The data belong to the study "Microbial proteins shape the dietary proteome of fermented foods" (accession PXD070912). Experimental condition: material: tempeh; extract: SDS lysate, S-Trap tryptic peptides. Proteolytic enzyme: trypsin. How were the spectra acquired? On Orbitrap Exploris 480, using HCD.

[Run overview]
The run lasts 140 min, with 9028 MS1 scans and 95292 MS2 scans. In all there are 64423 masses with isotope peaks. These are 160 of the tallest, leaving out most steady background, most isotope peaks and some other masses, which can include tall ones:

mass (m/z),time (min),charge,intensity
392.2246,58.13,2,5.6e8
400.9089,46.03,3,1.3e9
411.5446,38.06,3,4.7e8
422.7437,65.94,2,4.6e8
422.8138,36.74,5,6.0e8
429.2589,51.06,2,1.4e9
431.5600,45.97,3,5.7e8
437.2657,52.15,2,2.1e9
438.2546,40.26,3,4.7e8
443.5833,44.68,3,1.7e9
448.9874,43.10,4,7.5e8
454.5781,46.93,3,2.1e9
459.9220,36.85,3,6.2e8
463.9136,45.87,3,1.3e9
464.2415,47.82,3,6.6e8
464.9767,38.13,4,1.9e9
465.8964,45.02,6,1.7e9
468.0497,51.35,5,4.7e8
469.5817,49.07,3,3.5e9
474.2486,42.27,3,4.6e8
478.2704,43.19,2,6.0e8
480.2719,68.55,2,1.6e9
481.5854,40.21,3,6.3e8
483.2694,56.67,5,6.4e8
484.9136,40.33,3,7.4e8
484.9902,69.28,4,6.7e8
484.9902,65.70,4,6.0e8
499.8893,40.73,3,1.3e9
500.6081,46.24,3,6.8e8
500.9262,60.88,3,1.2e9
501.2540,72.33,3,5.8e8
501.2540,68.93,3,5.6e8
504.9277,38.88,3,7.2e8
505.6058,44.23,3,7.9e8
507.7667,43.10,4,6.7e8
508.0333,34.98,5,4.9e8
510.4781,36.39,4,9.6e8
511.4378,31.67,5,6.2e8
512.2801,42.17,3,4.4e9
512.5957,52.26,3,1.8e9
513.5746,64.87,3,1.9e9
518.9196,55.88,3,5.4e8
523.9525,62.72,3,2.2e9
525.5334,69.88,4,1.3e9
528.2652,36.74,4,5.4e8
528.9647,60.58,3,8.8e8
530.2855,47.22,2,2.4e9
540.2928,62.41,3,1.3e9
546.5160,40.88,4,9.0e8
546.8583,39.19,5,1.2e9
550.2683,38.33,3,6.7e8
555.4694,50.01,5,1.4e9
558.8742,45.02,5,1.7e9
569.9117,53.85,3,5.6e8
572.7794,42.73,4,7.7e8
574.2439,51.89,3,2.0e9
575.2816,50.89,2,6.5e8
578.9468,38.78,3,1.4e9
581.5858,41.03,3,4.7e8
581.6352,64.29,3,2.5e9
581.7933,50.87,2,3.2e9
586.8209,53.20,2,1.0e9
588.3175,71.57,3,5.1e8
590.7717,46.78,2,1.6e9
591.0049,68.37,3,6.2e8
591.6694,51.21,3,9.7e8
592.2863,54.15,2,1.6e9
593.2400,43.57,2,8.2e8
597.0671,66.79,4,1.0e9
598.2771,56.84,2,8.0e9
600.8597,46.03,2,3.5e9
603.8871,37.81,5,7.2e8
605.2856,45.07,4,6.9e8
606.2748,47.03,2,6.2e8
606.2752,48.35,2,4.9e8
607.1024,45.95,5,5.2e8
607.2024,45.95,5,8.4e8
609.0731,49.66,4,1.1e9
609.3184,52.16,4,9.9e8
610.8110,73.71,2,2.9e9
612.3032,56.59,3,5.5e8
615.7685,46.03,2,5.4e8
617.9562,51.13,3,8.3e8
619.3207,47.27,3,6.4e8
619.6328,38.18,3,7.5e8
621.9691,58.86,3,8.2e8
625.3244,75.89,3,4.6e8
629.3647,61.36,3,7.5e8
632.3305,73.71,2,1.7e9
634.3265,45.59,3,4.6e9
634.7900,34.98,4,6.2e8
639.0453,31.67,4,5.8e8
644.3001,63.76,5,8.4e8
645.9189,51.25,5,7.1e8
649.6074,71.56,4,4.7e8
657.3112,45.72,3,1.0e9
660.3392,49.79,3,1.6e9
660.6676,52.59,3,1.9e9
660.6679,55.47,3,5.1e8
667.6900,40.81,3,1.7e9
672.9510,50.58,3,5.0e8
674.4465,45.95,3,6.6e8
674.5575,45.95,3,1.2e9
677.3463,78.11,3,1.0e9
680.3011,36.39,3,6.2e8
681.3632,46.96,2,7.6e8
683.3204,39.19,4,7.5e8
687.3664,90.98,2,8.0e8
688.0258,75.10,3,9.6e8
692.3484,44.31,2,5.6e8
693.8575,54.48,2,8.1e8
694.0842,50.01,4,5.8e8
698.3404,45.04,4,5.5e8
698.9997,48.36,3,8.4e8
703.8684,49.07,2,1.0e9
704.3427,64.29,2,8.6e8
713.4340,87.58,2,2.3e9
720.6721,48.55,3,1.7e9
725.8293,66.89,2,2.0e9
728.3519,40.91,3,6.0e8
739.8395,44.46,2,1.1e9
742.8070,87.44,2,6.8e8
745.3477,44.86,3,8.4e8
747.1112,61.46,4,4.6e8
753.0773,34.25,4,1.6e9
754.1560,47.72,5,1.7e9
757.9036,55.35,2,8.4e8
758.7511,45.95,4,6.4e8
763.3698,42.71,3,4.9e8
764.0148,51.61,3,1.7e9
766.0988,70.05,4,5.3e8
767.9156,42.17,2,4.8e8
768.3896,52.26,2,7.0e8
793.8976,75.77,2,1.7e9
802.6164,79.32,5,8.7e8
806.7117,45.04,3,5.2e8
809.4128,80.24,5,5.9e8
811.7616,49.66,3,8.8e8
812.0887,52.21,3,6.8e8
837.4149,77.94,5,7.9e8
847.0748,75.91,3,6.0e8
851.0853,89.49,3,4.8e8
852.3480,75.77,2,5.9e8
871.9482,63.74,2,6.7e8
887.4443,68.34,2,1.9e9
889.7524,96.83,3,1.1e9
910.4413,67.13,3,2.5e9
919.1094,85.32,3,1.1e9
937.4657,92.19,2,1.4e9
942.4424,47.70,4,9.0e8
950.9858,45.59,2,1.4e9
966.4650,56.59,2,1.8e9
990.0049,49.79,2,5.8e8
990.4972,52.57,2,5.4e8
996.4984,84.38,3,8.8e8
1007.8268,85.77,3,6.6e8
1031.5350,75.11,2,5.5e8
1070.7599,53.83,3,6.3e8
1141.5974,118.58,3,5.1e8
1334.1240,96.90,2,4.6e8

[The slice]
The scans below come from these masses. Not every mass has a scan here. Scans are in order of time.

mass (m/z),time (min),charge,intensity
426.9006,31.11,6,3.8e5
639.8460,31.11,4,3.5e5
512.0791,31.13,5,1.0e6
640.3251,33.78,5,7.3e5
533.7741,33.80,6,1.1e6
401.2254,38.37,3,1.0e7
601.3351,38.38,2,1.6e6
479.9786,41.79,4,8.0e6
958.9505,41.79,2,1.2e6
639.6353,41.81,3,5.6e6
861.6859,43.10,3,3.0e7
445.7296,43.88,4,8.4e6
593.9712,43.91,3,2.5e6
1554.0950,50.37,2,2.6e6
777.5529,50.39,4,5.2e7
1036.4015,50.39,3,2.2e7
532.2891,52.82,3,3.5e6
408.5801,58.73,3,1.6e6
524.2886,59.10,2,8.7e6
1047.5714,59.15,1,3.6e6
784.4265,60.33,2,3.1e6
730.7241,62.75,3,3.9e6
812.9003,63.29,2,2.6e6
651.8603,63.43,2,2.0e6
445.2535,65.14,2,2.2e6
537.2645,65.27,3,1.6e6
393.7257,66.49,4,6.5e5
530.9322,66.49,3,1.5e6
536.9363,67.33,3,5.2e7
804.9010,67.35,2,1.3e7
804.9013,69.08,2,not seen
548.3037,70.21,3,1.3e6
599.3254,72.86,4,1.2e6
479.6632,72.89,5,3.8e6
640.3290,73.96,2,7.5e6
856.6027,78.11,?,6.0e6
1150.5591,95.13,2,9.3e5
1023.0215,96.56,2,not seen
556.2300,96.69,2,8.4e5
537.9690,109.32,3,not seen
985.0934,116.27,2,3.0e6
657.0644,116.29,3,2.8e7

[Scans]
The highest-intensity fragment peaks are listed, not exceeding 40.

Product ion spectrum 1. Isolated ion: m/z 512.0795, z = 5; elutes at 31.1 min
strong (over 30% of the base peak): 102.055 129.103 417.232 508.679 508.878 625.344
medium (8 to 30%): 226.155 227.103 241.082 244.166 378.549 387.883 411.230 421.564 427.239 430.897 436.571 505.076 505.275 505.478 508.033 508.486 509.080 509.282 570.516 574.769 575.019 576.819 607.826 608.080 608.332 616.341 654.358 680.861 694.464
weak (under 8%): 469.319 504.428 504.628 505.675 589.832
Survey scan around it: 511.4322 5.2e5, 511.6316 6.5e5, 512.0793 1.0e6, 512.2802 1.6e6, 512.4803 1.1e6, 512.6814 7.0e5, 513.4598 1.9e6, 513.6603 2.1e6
Call: KAAKPEPKQEAEPEEEAPKPKPK
Conf.: fairly high
Explained peaks: 102.055 [imm. E], 129.103 [y_1-H2O], 226.155 [y_2-H2O], 227.103 [internal PE], 244.166 [y_2], 417.232 [y_11^3], 436.571 [b_12^3], 469.319 [y_4], 508.679 [precursor-NH3^5], 508.878 [precursor-NH3^5 M+1], 509.080 [precursor-NH3^5 M+2], 509.282 [precursor-NH3^5 M+3], 576.819 [y_10^2], 589.832 [b_11^2], 616.341 [y_11-H2O^2], 625.344 [y_11^2], 654.358 [b_12^2], 680.861 [y_12-H2O^2], 694.464 [y_6]

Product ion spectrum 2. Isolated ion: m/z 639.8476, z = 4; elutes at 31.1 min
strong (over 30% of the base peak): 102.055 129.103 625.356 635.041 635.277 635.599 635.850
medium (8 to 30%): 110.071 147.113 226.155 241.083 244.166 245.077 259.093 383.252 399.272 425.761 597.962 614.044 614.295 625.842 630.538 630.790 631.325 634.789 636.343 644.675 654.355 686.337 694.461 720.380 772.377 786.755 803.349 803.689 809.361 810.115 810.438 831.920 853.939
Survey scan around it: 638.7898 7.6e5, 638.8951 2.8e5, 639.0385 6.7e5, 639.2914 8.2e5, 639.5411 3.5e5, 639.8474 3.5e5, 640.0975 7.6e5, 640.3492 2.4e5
The same neutral mass as scan 1, at another charge and at about the same time. Recurring here: scan 1's b_12^2, y_2 and y_6.
Call: KAAKPEPKQEAEPEEEAPKPKPK
Conf.: fairly high
Explained peaks: 102.055 [imm. E], 129.103 [y_1-H2O], 147.113 [y_1], 226.155 [y_2-H2O], 244.166 [y_2], 383.252 [y_7^2], 399.272 [b_4], 425.761 [b_8^2], 597.962 [b_16^3], 644.675 [y_17^3], 654.355 [b_12^2], 694.461 [y_6], 831.920 [b_15^2], 853.939 [y_15^2]

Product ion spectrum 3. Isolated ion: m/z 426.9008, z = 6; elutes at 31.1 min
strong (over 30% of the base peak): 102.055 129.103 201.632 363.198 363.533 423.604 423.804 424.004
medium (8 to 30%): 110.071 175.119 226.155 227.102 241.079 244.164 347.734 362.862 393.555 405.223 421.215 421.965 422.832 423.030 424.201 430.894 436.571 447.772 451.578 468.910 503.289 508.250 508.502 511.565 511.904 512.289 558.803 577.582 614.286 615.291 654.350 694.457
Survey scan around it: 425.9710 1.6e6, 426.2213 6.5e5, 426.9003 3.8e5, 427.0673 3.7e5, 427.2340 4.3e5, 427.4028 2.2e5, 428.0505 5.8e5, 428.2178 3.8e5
The same neutral mass as scan 1, in a different charge state and at about the same time. Shared peaks include that scan's b_12^2, b_12^3, y_2 and y_6.
Call: KAAKPEPKQEAEPEEEAPKPKPK
Conf.: fairly high
Explained peaks: 102.055 [imm. E], 129.103 [y_1-H2O], 226.155 [y_2-H2O], 244.164 [y_2], 347.734 [y_6^2], 393.555 [b_11^3], 436.571 [b_12^3], 447.772 [y_8^2], 503.289 [y_9-H2O^2], 512.289 [y_9^2], 654.350 [b_12^2], 694.457 [y_6]

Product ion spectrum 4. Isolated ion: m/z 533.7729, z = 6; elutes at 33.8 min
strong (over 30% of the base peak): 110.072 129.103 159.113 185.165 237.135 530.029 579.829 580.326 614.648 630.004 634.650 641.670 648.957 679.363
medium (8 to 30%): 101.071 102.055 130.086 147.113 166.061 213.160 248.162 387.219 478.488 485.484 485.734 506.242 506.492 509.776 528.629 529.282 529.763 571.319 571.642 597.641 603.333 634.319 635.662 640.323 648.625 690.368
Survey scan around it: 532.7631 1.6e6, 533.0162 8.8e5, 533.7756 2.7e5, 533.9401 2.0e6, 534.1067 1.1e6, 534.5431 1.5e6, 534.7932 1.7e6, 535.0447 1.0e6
Call: VHTTTHETVVTTHNHN[+0.9840]QTPSINASGEKKK
Conf.: very low
Next best: VHTTTHETVVTTHN[+0.9840]HNQTPSINASGEKKK [very low]; VHTTTHETVVTTHNHNQ[+0.9840]TPSINASGEKKK [very low]
The doubt is over which residue is modified.
Explained peaks (top candidate): 101.071 [imm. Q], 102.055 [imm. E], 110.072 [imm. H], 129.103 [y_1-H2O], 130.086 [y_1-NH3], 147.113 [y_1], 237.135 [b_2], 571.319 [y_11-NH3^2], 579.829 [y_11^2], 580.326 [y_11^2 M+1], 640.323 [precursor^5]

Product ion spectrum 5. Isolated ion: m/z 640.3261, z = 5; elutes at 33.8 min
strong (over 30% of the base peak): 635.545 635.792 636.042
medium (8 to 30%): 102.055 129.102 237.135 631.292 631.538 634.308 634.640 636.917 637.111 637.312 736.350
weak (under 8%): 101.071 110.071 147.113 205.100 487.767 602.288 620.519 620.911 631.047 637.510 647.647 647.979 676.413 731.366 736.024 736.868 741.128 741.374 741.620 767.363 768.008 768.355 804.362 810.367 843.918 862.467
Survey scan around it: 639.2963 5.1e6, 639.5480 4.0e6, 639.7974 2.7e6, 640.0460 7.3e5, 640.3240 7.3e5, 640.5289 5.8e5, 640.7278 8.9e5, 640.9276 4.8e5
Call: VHTTTHETVVTTHNHNQTPSIN[+0.9840]ASGEKKK
Conf.: very low
Next best: VHTTTHETVVTTHNHN[+0.9840]QTPSINASGEKKK [very low]; VHTTTHETVVTTHN[+0.9840]HNQTPSINASGEKKK [very low]
The doubt is over which residue is modified.
Explained peaks (top candidate): 101.071 [imm. Q], 102.055 [imm. E], 110.071 [imm. H], 129.102 [y_1-H2O], 147.113 [y_1], 237.135 [b_2], 636.917 [precursor-NH3^5], 731.366 [y_20^3], 862.467 [y_8]

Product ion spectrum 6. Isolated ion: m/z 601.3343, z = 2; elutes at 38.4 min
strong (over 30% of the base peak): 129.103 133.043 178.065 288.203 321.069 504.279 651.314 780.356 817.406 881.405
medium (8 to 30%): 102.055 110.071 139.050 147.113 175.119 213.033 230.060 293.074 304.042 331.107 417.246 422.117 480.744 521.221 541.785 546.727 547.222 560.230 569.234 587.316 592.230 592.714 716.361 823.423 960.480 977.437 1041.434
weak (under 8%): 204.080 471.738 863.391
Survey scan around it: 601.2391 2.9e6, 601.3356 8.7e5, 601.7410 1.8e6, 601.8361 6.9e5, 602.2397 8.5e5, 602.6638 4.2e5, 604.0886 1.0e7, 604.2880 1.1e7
Call: KLHTFEEVAK
Conf.: fairly high
Explained peaks: 102.055 [imm. E], 110.071 [imm. H], 129.103 [y_1-H2O], 147.113 [y_1], 471.738 [y_8-H2O^2], 480.744 [y_8^2], 823.423 [y_7], 960.480 [y_8]
Another precursor seems to contribute: C[+57.0215]C[+57.0215]TEM[+15.9949]SELR, 2+, precursor 601.24. Ions: 175.119 [y_1], 288.203 [y_2], 321.069 [b_2], 417.246 [y_3], 422.117 [b_3], 504.279 [y_4], 651.314 [y_5], 780.356 [y_6], 881.405 [y_7], 1041.434 [y_8]

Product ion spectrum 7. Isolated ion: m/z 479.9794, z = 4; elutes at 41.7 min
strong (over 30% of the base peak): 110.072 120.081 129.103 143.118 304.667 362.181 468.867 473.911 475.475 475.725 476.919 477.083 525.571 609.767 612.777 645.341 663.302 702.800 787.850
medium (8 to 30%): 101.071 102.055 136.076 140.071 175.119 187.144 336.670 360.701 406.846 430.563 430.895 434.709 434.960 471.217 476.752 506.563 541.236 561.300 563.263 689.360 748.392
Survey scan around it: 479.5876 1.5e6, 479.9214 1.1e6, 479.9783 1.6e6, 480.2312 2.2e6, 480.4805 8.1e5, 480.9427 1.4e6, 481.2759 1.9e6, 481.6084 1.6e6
Call: QTLGLGEHDQDN[+0.9840]RRNY
Conf.: fairly high
Next best: QTLGLGEHDQDNRRN[+0.9840]Y [very low]
The doubt is over which residue is modified.
Explained peaks (top candidate): 101.071 [a_1], 102.055 [imm. E], 110.072 [imm. H], 136.076 [imm. Y], 304.667 [y_4^2], 362.181 [y_5^2], 406.846 [y_9^3], 468.867 [y_11^3], 475.475 [precursor-H2O^4], 475.725 [precursor-NH3^4], 506.563 [y_12^3], 525.571 [y_13^3], 541.236 [y_8^2], 563.263 [y_14^3], 609.767 [y_9^2], 702.800 [y_11^2], 787.850 [y_13^2]

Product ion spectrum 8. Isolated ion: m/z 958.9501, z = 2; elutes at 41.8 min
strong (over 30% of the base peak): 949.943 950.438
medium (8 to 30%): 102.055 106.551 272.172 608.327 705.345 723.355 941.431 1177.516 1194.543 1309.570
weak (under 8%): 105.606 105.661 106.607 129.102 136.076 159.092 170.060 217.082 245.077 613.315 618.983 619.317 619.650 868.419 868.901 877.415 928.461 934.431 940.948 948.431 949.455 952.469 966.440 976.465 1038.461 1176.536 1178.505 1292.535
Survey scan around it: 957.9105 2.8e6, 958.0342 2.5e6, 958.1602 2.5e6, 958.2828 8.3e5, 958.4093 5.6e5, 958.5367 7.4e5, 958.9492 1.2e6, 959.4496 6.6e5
Call: QTLGLGEHDQDN[+0.9840]RRNY
Conf.: fairly high
Explained peaks: 102.055 [imm. E], 136.076 [imm. Y], 608.327 [y_4], 723.355 [y_5], 868.419 [b_15^2], 934.431 [b_9-NH3], 948.431 [y_7-H2O], 949.943 [precursor-H2O^2], 950.438 [precursor-NH3^2], 966.440 [y_7], 1176.536 [b_11-H2O], 1177.516 [b_11-NH3], 1194.543 [b_11], 1292.535 [b_12-NH3], 1309.570 [b_12]

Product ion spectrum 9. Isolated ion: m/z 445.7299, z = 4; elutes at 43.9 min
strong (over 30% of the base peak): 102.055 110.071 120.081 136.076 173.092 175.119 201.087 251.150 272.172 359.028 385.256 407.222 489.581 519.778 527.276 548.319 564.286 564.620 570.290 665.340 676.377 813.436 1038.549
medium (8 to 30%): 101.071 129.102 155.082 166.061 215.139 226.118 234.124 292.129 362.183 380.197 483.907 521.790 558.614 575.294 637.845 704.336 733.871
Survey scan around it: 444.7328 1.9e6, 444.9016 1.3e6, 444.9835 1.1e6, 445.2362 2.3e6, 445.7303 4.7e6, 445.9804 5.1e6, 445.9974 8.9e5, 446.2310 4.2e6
Call: AELHYQPQHQYPLR
Conf.: high
Explained peaks: 101.071 [imm. Q], 102.055 [imm. E], 110.071 [imm. H], 136.076 [imm. Y], 173.092 [a_2], 175.119 [y_1], 201.087 [b_2], 226.118 [b_4^2], 251.150 [internal LH], 292.129 [internal YQ], 385.256 [y_3], 407.222 [y_6^2], 489.581 [y_11^3], 519.778 [y_8^2], 527.276 [y_12^3], 548.319 [y_4], 570.290 [y_13^3], 575.294 [y_9-NH3^2], 665.340 [y_10^2], 676.377 [y_5], 733.871 [y_11^2], 813.436 [y_6], 1038.549 [y_8]

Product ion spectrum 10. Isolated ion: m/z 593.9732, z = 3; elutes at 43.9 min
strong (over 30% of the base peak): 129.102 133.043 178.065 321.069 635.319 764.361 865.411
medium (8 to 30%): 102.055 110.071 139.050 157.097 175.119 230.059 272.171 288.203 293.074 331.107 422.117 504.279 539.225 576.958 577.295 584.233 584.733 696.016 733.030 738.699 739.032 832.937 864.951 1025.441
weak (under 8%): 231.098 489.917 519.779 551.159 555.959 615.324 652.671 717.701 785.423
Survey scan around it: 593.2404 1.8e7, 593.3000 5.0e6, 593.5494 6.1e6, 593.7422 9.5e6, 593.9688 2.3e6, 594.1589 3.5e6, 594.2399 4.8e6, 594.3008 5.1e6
Call: AELHYQPQHQYPLR
Conf.: low
Next best: DAESLFRTKPMSEIR [very low]
Another sequence also explains some of the peaks.
Explained peaks (top candidate): 102.055 [imm. E], 110.071 [imm. H], 175.119 [y_1], 288.203 [y_2], 519.779 [y_8^2]

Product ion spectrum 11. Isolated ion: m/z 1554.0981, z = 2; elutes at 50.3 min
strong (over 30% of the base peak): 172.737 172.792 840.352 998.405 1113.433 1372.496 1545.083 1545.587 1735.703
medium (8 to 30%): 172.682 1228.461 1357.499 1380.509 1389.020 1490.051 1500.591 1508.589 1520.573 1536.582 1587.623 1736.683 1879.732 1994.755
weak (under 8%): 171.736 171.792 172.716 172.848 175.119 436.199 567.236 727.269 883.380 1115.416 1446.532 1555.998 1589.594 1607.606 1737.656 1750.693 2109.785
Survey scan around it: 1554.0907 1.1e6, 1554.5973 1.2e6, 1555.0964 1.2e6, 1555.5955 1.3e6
Call: KSDQSSSYDDDEYSKPC[+57.0215]C[+57.0215]DLC[+57.0215]MC[+57.0215]TR
Conf.: high
Explained peaks: 175.119 [y_1], 436.199 [y_3], 567.236 [y_4], 727.269 [y_5], 840.352 [y_6], 883.380 [b_8], 998.405 [b_9], 1113.433 [b_10], 1115.416 [y_8], 1228.461 [b_11], 1357.499 [b_12], 1372.496 [y_10], 1380.509 [y_22-NH3^2], 1389.020 [y_22^2], 1446.532 [y_23^2], 1490.051 [y_24^2], 1500.591 [y_11], 1520.573 [b_13], 1545.083 [precursor-H2O^2], 1545.587 [precursor-NH3^2], 1587.623 [y_12], 1589.594 [b_14-H2O], 1607.606 [b_14], 1735.703 [b_15], 1750.693 [y_13], 1879.732 [y_14], 1994.755 [y_15], 2109.785 [y_16]

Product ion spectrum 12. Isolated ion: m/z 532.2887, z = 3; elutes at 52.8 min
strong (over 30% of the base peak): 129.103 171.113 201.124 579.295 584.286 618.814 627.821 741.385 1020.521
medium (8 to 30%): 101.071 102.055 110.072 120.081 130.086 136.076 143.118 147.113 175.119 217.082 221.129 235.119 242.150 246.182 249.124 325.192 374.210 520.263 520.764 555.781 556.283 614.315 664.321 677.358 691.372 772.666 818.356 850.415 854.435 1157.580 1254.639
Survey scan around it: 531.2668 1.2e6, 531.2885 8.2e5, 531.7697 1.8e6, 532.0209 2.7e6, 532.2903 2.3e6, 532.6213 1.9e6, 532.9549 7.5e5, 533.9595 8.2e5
Call: IGAVPHGLSTDSDVVK
Conf.: high
Explained peaks: 110.072 [imm. H], 129.103 [y_1-H2O], 130.086 [y_1-NH3], 143.118 [a_2], 147.113 [y_1], 171.113 [b_2], 201.124 [internal LS], 217.082 [internal TD], 235.119 [internal PH], 242.150 [b_3], 246.182 [y_2], 579.295 [y_11^2], 618.814 [y_12-H2O^2], 627.821 [y_12^2], 677.358 [y_13^2], 741.385 [y_15^2], 850.415 [y_8], 1020.521 [y_10], 1157.580 [y_11], 1254.639 [y_12]

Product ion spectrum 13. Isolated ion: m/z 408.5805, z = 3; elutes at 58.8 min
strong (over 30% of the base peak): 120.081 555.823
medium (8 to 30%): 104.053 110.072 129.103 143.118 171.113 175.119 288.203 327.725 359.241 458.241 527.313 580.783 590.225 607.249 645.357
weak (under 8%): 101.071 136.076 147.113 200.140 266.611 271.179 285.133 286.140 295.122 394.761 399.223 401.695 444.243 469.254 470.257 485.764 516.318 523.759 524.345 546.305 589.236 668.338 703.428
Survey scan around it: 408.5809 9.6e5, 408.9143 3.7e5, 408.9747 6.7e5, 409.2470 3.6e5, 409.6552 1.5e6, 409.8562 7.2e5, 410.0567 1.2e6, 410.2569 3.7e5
Call: IGGGGLDLPLRR
Conf.: fairly high
Explained peaks: 143.118 [a_2], 171.113 [b_2], 175.119 [y_1], 200.140 [a_3], 271.179 [y_4^2], 286.140 [internal GLD], 327.725 [y_5^2], 399.223 [internal GLDL], 527.313 [y_10^2], 555.823 [y_11^2]

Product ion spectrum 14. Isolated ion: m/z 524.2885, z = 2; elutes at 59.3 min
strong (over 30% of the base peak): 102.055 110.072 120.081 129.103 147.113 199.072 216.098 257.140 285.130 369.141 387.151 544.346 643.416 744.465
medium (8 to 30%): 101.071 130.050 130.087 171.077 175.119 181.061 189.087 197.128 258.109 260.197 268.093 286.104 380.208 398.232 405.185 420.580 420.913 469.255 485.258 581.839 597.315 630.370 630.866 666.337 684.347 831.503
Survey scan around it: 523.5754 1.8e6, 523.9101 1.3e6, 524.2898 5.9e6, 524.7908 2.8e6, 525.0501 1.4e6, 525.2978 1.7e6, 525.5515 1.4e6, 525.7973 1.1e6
Call: [+42.0106]-SSSTVGQVIK
Conf.: high
Explained peaks: 101.071 [imm. Q], 102.055 [a_1], 129.103 [y_1-H2O], 130.050 [b_1], 130.087 [y_1-NH3], 147.113 [y_1], 189.087 [a_2], 199.072 [b_2-H2O], 260.197 [y_2], 286.104 [b_3-H2O], 387.151 [b_4-H2O], 544.346 [y_5], 643.416 [y_6], 744.465 [y_7], 831.503 [y_8]

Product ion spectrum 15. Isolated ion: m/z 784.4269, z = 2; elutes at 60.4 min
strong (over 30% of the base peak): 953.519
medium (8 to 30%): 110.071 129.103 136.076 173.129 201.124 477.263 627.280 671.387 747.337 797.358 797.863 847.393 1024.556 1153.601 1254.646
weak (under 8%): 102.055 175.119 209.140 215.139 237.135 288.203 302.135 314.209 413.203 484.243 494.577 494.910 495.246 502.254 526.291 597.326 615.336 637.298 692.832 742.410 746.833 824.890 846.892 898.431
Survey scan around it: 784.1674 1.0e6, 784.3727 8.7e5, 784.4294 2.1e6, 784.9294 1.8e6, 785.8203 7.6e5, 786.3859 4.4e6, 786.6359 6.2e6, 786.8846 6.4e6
Call: SLITEAPNAPVTAQR
Conf.: high
Explained peaks: 102.055 [imm. E], 173.129 [a_2], 175.119 [y_1], 201.124 [b_2], 215.139 [internal IT], 302.135 [internal TEA], 314.209 [b_3], 477.263 [y_9^2], 526.291 [b_5-H2O], 597.326 [b_6-H2O], 615.336 [b_6], 671.387 [y_6], 953.519 [y_9], 1024.556 [y_10], 1153.601 [y_11], 1254.646 [y_12]

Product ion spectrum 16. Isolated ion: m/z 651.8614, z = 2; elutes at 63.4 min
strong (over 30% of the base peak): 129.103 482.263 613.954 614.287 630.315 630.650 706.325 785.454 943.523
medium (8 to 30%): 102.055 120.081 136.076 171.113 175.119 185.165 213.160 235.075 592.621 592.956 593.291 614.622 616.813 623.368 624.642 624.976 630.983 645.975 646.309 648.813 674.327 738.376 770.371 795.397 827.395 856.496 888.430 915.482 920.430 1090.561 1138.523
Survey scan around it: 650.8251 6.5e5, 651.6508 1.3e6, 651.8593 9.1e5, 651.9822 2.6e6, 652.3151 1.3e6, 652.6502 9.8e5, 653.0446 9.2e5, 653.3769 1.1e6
Call: VLM[+15.9949]SAPLSAELR
Conf.: fairly high
Explained peaks: 102.055 [imm. E], 175.119 [y_1], 185.165 [a_2], 213.160 [b_2], 785.454 [y_7], 856.496 [y_8], 943.523 [y_9], 1090.561 [y_10]

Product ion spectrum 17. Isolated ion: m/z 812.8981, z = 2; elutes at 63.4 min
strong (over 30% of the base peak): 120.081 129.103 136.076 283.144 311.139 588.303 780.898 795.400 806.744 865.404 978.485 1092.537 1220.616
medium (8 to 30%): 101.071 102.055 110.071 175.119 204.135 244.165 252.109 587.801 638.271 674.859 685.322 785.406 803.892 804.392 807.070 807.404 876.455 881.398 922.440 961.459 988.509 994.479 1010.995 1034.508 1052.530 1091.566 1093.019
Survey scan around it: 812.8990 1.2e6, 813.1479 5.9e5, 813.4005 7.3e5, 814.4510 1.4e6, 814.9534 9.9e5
Call: M[+15.9949]EKELINLATMC[+57.0215]R
Conf.: high
Explained peaks: 102.055 [imm. E], 175.119 [y_1], 638.271 [y_5], 674.859 [y_11^2], 780.898 [precursor-CH4SO^2], 803.892 [precursor-H2O^2], 804.392 [precursor-NH3^2], 865.404 [y_7], 961.459 [y_8-NH3], 978.485 [y_8], 1091.566 [y_9], 1220.616 [y_10]

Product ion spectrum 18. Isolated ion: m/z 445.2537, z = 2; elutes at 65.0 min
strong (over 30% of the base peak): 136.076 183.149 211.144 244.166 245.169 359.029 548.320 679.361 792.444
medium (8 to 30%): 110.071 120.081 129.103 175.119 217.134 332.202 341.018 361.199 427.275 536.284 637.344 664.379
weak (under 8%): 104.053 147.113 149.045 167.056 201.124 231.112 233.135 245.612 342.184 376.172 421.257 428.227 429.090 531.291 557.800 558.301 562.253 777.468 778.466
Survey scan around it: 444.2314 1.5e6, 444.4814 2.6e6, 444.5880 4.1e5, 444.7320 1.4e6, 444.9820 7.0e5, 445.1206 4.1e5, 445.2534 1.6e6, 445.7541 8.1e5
Call: PIMPYLR
Conf.: fairly high
Explained peaks: 104.053 [imm. M], 136.076 [imm. Y], 175.119 [y_1], 183.149 [a_2], 211.144 [b_2], 342.184 [b_3], 531.291 [y_4-NH3], 548.320 [y_4], 679.361 [y_5], 792.444 [y_6]

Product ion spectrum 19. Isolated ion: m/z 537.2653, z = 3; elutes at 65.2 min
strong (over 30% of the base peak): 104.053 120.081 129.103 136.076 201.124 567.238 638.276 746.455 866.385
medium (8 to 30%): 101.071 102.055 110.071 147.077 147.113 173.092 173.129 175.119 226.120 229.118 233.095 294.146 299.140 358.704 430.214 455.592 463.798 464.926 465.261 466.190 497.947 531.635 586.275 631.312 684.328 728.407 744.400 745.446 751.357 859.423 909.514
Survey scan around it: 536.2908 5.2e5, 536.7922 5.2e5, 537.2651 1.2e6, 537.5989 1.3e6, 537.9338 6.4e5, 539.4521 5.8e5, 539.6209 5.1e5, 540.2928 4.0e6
Call: MEKELIN[+0.9840]LATMC[+57.0215]R
Conf.: high
Explained peaks: 102.055 [imm. E], 104.053 [imm. M], 175.119 [y_1], 233.095 [a_2], 430.214 [b_7^2], 466.190 [y_3], 567.238 [y_4], 631.312 [b_5], 638.276 [y_5], 744.400 [b_6], 751.357 [y_6], 859.423 [b_7], 866.385 [y_7]

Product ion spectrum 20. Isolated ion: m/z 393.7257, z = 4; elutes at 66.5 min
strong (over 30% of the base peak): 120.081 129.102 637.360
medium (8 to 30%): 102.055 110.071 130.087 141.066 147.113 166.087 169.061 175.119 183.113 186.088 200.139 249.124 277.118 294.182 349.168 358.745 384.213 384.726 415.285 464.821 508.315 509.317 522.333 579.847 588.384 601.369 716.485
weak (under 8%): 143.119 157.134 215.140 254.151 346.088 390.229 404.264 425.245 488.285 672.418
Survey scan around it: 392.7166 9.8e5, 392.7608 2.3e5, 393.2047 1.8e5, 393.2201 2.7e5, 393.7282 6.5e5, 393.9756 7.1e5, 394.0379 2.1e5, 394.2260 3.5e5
Call: ANLDDDVIKALTKR
Conf.: high
Explained peaks: 169.061 [b_2-NH3], 175.119 [y_1], 186.088 [b_2], 346.088 [internal DDD], 358.745 [y_6^2], 404.264 [y_3], 415.285 [y_7^2], 425.245 [y_11^3], 464.821 [y_8^2], 522.333 [y_9^2], 579.847 [y_10^2], 588.384 [y_5], 637.360 [y_11^2], 716.485 [y_6]

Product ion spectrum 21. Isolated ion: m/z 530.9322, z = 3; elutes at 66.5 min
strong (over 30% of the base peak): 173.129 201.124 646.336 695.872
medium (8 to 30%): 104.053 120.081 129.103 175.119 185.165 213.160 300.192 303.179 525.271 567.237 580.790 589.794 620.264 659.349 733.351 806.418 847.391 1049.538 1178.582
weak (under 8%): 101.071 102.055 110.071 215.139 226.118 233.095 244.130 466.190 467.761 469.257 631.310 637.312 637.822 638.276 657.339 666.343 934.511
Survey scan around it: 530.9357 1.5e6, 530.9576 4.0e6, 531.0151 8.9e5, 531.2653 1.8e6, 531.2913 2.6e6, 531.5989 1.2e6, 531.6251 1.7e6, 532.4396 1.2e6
Call: not identified

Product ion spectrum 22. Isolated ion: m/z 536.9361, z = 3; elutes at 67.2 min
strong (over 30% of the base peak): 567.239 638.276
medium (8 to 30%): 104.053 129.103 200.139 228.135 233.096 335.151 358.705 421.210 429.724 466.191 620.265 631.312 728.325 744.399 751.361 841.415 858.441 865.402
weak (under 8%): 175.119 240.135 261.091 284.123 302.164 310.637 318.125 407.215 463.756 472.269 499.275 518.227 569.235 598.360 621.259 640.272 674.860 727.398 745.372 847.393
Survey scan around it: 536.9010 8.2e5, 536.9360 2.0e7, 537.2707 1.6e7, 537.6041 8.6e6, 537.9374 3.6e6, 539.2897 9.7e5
Against scan 19, the neutral mass is about 0.99 Da lighter. Shared peaks include that scan's b_5, b_6, y_1, y_3, y_4, y_5 and y_6. Shifted by that mass, divided by the ion's charge: scan 19's b_7 to 858.441, b_7^2 to 429.724, y_7 to 865.402.
Call: MEKELINLATMC[+57.0215]R
Conf.: high
Explained peaks: 104.053 [imm. M], 175.119 [y_1], 200.139 [internal IN-CO], 228.135 [internal IN], 233.096 [a_2], 261.091 [b_2], 284.123 [y_4^2], 310.637 [y_5-H2O^2], 318.125 [y_2-NH3], 335.151 [y_2], 421.210 [b_7-NH3^2], 429.724 [b_7^2], 466.191 [y_3], 518.227 [b_4], 567.239 [y_4], 620.265 [y_5-H2O], 631.312 [b_5], 638.276 [y_5], 674.860 [y_11^2], 744.399 [b_6], 751.361 [y_6], 841.415 [b_7-NH3], 847.393 [y_7-H2O], 858.441 [b_7], 865.402 [y_7]

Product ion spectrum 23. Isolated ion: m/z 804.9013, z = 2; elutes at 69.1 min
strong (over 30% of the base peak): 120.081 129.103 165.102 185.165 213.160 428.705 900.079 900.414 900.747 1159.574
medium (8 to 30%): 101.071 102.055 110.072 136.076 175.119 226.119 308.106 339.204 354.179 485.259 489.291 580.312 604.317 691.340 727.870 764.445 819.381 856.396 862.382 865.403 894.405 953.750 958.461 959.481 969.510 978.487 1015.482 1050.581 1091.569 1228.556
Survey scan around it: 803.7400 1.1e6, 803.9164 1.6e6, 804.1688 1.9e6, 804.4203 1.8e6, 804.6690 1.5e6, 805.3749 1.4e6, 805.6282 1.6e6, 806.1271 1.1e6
Relative to scan 17, the neutral mass is about 15.99 Da lighter. Shared peaks include that scan's y_1, y_7, y_8 and y_9.
Call: MEKELINLATMC[+57.0215]R
Conf.: fairly high
Explained peaks: 102.055 [imm. E], 175.119 [y_1], 865.403 [y_7], 978.487 [y_8], 1091.569 [y_9]

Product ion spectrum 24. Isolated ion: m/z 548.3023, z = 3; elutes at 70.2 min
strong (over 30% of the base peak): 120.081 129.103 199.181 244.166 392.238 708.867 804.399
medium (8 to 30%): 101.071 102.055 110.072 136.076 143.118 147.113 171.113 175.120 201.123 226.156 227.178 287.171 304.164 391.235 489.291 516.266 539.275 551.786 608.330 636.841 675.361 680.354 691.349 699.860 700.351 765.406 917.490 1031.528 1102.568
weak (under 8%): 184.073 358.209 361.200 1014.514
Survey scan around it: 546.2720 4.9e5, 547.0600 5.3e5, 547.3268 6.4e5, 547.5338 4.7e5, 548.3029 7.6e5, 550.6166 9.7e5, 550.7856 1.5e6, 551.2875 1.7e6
Call: LLGSGLANLEGEKWR
Conf.: high
Explained peaks: 102.055 [imm. E], 143.118 [internal LG-CO], 171.113 [internal LG], 175.120 [y_1], 199.181 [a_2], 227.178 [b_2], 361.200 [y_2], 489.291 [y_3], 516.266 [y_8^2], 551.786 [y_9^2], 608.330 [y_10^2], 636.841 [y_11^2], 675.361 [y_5], 680.354 [y_12^2], 699.860 [y_13-H2O^2], 700.351 [y_13-NH3^2], 708.867 [y_13^2], 765.406 [y_14^2], 804.399 [y_6], 917.490 [y_7], 1014.514 [y_8-NH3], 1031.528 [y_8], 1102.568 [y_9]

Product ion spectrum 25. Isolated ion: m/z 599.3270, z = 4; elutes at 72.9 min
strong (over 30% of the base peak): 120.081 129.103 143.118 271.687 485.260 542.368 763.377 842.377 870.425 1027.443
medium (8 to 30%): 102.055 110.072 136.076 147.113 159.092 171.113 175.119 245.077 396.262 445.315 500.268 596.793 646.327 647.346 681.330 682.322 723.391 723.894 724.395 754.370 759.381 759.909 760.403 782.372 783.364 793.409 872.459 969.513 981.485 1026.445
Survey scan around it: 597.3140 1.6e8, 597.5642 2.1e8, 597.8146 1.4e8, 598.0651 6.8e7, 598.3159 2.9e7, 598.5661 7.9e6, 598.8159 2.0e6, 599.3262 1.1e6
Call: VDWKETPQAHVFSVDLPGLKK
Conf.: fairly high
Explained peaks: 102.055 [imm. E], 110.072 [imm. H], 120.081 [imm. F], 129.103 [y_1-H2O], 143.118 [internal GL-CO], 147.113 [y_1], 159.092 [imm. W], 171.113 [internal GL], 271.687 [y_5^2], 396.262 [internal PGLK], 445.315 [y_4], 542.368 [y_5], 596.793 [b_10^2], 646.327 [b_11^2], 754.370 [b_13-H2O^2], 763.377 [b_13^2], 870.425 [b_15^2]

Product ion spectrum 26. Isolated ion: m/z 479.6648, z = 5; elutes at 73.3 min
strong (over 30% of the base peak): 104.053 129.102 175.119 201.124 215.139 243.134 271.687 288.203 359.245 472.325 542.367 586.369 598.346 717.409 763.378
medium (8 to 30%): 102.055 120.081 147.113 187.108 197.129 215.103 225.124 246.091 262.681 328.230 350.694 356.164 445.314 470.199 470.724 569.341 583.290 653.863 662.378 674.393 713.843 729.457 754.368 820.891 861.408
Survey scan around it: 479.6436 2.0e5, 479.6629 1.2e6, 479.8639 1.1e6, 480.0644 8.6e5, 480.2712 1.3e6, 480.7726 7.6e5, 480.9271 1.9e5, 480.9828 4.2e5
Same neutral mass as scan 25, in a different charge state and at about the same time. The peaks in common include that scan's b_13^2, y_1, y_4, y_5 and y_5^2.
Call: VDWKETPQAHVFSVDLPGLKK
Conf.: fairly high
Explained peaks: 102.055 [imm. E], 120.081 [imm. F], 129.102 [y_1-H2O], 147.113 [y_1], 187.108 [a_2], 215.103 [b_2], 271.687 [y_5^2], 328.230 [y_6^2], 445.314 [y_4], 542.367 [y_5], 754.368 [b_13-H2O^2], 763.378 [b_13^2]

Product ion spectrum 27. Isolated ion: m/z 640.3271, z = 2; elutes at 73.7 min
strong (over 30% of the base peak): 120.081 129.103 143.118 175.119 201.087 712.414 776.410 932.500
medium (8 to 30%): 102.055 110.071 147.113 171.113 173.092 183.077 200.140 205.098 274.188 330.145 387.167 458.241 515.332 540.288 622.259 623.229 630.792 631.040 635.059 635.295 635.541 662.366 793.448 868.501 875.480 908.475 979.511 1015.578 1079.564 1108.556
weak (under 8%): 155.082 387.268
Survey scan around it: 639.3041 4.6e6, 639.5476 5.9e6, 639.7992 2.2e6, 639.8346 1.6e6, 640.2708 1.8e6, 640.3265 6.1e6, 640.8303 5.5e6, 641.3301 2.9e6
Call: EAFGVNM[+15.9949]QIVR
Conf.: high
Explained peaks: 102.055 [a_1], 120.081 [imm. F], 173.092 [a_2], 175.119 [y_1], 183.077 [b_2-H2O], 201.087 [b_2], 205.098 [internal FG], 274.188 [y_2], 330.145 [b_3-H2O], 387.167 [b_4-H2O], 387.268 [y_3], 458.241 [y_8-NH3^2], 515.332 [y_4], 540.288 [y_9^2], 662.366 [y_5], 712.414 [y_6-CH4SO], 776.410 [y_6], 868.501 [y_8-CH4SO], 875.480 [y_7], 932.500 [y_8], 1079.564 [y_9]

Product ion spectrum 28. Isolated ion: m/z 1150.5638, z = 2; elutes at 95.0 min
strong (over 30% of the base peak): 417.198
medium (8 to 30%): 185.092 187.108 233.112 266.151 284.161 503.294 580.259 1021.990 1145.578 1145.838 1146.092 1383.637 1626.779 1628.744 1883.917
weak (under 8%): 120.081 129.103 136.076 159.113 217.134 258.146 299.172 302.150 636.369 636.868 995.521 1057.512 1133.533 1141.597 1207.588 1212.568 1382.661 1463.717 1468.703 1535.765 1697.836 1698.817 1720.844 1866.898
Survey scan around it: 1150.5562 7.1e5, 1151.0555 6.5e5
Call: SVAPFGLC[+57.0215]FNSNKINAYPSVD
Conf.: fairly high
Explained peaks: 120.081 [imm. F], 136.076 [imm. Y], 159.113 [a_2], 185.092 [internal PS], 187.108 [b_2], 233.112 [y_2], 258.146 [b_3], 266.151 [internal PSV-H2O], 284.161 [internal PSV], 299.172 [internal INA], 302.150 [internal PFG], 417.198 [y_4], 580.259 [y_5], 1021.990 [y_18^2], 1057.512 [y_19^2], 1207.588 [y_11], 1468.703 [y_13], 1535.765 [b_14], 1628.744 [y_14], 1720.844 [b_16], 1866.898 [b_17-NH3], 1883.917 [b_17]

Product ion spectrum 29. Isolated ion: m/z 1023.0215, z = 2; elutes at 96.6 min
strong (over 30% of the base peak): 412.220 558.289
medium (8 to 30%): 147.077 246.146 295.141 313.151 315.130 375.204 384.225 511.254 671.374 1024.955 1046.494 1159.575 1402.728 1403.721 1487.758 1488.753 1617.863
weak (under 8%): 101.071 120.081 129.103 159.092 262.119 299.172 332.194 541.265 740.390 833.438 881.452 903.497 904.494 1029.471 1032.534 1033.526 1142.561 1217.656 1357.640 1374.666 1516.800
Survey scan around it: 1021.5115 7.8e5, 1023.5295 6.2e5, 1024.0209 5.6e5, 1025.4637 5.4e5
Call: NFLAGSQDNVISQIPSQVQ
Conf.: fairly high
Explained peaks: 101.071 [imm. Q], 120.081 [imm. F], 147.077 [y_1], 246.146 [y_2], 262.119 [b_2], 295.141 [internal PSQ-H2O], 313.151 [internal PSQ], 375.204 [b_3], 412.220 [internal PSQV], 541.265 [y_5-NH3], 558.289 [y_5], 671.374 [y_6], 1029.471 [b_10-NH3], 1046.494 [b_10], 1159.575 [b_11], 1357.640 [b_13-NH3], 1374.666 [b_13], 1487.758 [b_14], 1488.753 [b_14 M+1]

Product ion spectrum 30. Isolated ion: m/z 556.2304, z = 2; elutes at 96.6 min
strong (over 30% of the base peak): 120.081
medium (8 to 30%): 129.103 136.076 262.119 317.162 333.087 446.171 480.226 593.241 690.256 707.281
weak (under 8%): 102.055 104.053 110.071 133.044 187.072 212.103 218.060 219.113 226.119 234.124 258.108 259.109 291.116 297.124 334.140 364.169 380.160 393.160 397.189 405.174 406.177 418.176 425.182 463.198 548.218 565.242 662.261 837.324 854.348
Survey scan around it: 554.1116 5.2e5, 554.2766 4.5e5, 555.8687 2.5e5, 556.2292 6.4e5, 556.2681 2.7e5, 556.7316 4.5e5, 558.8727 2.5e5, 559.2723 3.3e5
Call: C[+57.0215]GDLFNFAN[-17.0265]A
Conf.: medium
Explained peaks: 120.081 [imm. F], 133.044 [a_1], 187.072 [y_2], 218.060 [b_2], 219.113 [internal FA], 234.124 [internal FN-CO], 258.108 [y_3], 262.119 [internal FN], 333.087 [b_3], 405.174 [y_4], 418.176 [a_4], 446.171 [b_4], 480.226 [internal FNFA], 565.242 [a_5], 593.241 [b_5], 690.256 [b_6-NH3], 707.281 [b_6], 837.324 [b_7-NH3], 854.348 [b_7]

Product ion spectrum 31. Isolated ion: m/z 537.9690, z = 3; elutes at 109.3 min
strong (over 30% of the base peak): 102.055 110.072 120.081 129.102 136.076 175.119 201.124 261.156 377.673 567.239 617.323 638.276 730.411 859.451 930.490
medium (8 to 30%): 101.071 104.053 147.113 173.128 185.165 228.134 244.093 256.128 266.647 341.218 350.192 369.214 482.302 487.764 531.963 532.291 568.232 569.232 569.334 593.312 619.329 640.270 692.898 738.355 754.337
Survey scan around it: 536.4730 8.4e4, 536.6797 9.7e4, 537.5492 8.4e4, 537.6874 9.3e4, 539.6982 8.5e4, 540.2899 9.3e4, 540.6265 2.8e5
Call: LSPASLLAELNEIGGK
Conf.: high
Explained peaks: 102.055 [imm. E], 129.102 [y_1-H2O], 147.113 [y_1], 173.128 [a_2], 201.124 [b_2], 228.134 [internal IGG], 256.128 [internal SPA], 261.156 [y_3], 341.218 [a_4], 369.214 [b_4], 531.963 [precursor-H2O^3], 532.291 [precursor-NH3^3], 569.334 [b_6], 617.323 [y_6], 730.411 [y_7], 859.451 [y_8], 930.490 [y_9]

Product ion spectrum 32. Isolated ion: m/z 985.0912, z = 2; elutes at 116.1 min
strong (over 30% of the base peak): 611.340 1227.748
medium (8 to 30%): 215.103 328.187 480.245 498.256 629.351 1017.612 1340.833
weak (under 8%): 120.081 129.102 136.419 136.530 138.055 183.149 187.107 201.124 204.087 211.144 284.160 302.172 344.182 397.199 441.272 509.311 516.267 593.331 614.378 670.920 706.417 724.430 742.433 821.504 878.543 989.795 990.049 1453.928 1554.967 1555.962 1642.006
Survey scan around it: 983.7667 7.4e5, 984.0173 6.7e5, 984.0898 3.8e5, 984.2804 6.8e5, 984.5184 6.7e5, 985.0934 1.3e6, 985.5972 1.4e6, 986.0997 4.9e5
Call: DVISTIIPLPVIKELYR
Conf.: high
Explained peaks: 183.149 [internal IP-CO], 187.107 [a_2], 201.124 [internal IS], 211.144 [internal IP], 215.103 [b_2], 284.160 [internal IST-H2O], 302.172 [internal IST], 328.187 [b_3], 498.256 [b_5-H2O], 509.311 [y_8^2], 516.267 [b_5], 611.340 [b_6-H2O], 614.378 [y_10^2], 629.351 [b_6], 670.920 [y_11^2], 724.430 [b_7-H2O], 742.433 [b_7], 1017.612 [y_8], 1227.748 [y_10], 1340.833 [y_11], 1453.928 [y_12], 1554.967 [y_13], 1555.962 [y_13 M+1], 1642.006 [y_14]

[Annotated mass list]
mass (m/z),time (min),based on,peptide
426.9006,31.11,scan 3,KAAKPEPKQEAEPEEEAPKPKPK
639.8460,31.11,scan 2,KAAKPEPKQEAEPEEEAPKPKPK
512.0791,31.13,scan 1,KAAKPEPKQEAEPEEEAPKPKPK
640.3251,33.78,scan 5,VHTTTHETVVTTHNHNQTPSIN[+0.9840]ASGEKKK (only a guess)
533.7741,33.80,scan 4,VHTTTHETVVTTHNHN[+0.9840]QTPSINASGEKKK (only a guess)
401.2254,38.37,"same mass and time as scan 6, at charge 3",KLHTFEEVAK
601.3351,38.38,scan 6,KLHTFEEVAK
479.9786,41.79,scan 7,QTLGLGEHDQDN[+0.9840]RRNY (site uncertain)
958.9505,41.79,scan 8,QTLGLGEHDQDN[+0.9840]RRNY
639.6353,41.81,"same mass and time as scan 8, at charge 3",QTLGLGEHDQDN[+0.9840]RRNY
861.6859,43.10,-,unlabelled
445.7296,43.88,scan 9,AELHYQPQHQYPLR
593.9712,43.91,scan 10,AELHYQPQHQYPLR (uncertain)
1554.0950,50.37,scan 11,KSDQSSSYDDDEYSKPC[+57.0215]C[+57.0215]DLC[+57.0215]MC[+57.0215]TR
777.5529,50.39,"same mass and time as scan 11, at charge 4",KSDQSSSYDDDEYSKPC[+57.0215]C[+57.0215]DLC[+57.0215]MC[+57.0215]TR
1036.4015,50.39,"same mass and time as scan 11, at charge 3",KSDQSSSYDDDEYSKPC[+57.0215]C[+57.0215]DLC[+57.0215]MC[+57.0215]TR
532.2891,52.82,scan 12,IGAVPHGLSTDSDVVK
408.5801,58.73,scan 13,IGGGGLDLPLRR
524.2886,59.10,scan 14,[+42.0106]-SSSTVGQVIK
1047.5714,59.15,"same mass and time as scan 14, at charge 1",[+42.0106]-SSSTVGQVIK
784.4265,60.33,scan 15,SLITEAPNAPVTAQR
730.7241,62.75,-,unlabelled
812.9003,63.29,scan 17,M[+15.9949]EKELINLATMC[+57.0215]R
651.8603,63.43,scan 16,VLM[+15.9949]SAPLSAELR
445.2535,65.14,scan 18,PIMPYLR
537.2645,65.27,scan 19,MEKELIN[+0.9840]LATMC[+57.0215]R
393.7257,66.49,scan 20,ANLDDDVIKALTKR
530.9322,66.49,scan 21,unlabelled
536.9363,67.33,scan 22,MEKELINLATMC[+57.0215]R
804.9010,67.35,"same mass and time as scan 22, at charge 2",MEKELINLATMC[+57.0215]R
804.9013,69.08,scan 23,MEKELINLATMC[+57.0215]R
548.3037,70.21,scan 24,LLGSGLANLEGEKWR
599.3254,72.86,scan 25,VDWKETPQAHVFSVDLPGLKK
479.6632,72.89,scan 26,VDWKETPQAHVFSVDLPGLKK
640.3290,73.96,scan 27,EAFGVNM[+15.9949]QIVR
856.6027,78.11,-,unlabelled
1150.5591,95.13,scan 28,SVAPFGLC[+57.0215]FNSNKINAYPSVD
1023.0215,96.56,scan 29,NFLAGSQDNVISQIPSQVQ
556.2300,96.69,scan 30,C[+57.0215]GDLFNFAN[-17.0265]A (uncertain)
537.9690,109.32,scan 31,LSPASLLAELNEIGGK
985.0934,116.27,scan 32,DVISTIIPLPVIKELYR
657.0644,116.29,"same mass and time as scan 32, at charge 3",DVISTIIPLPVIKELYR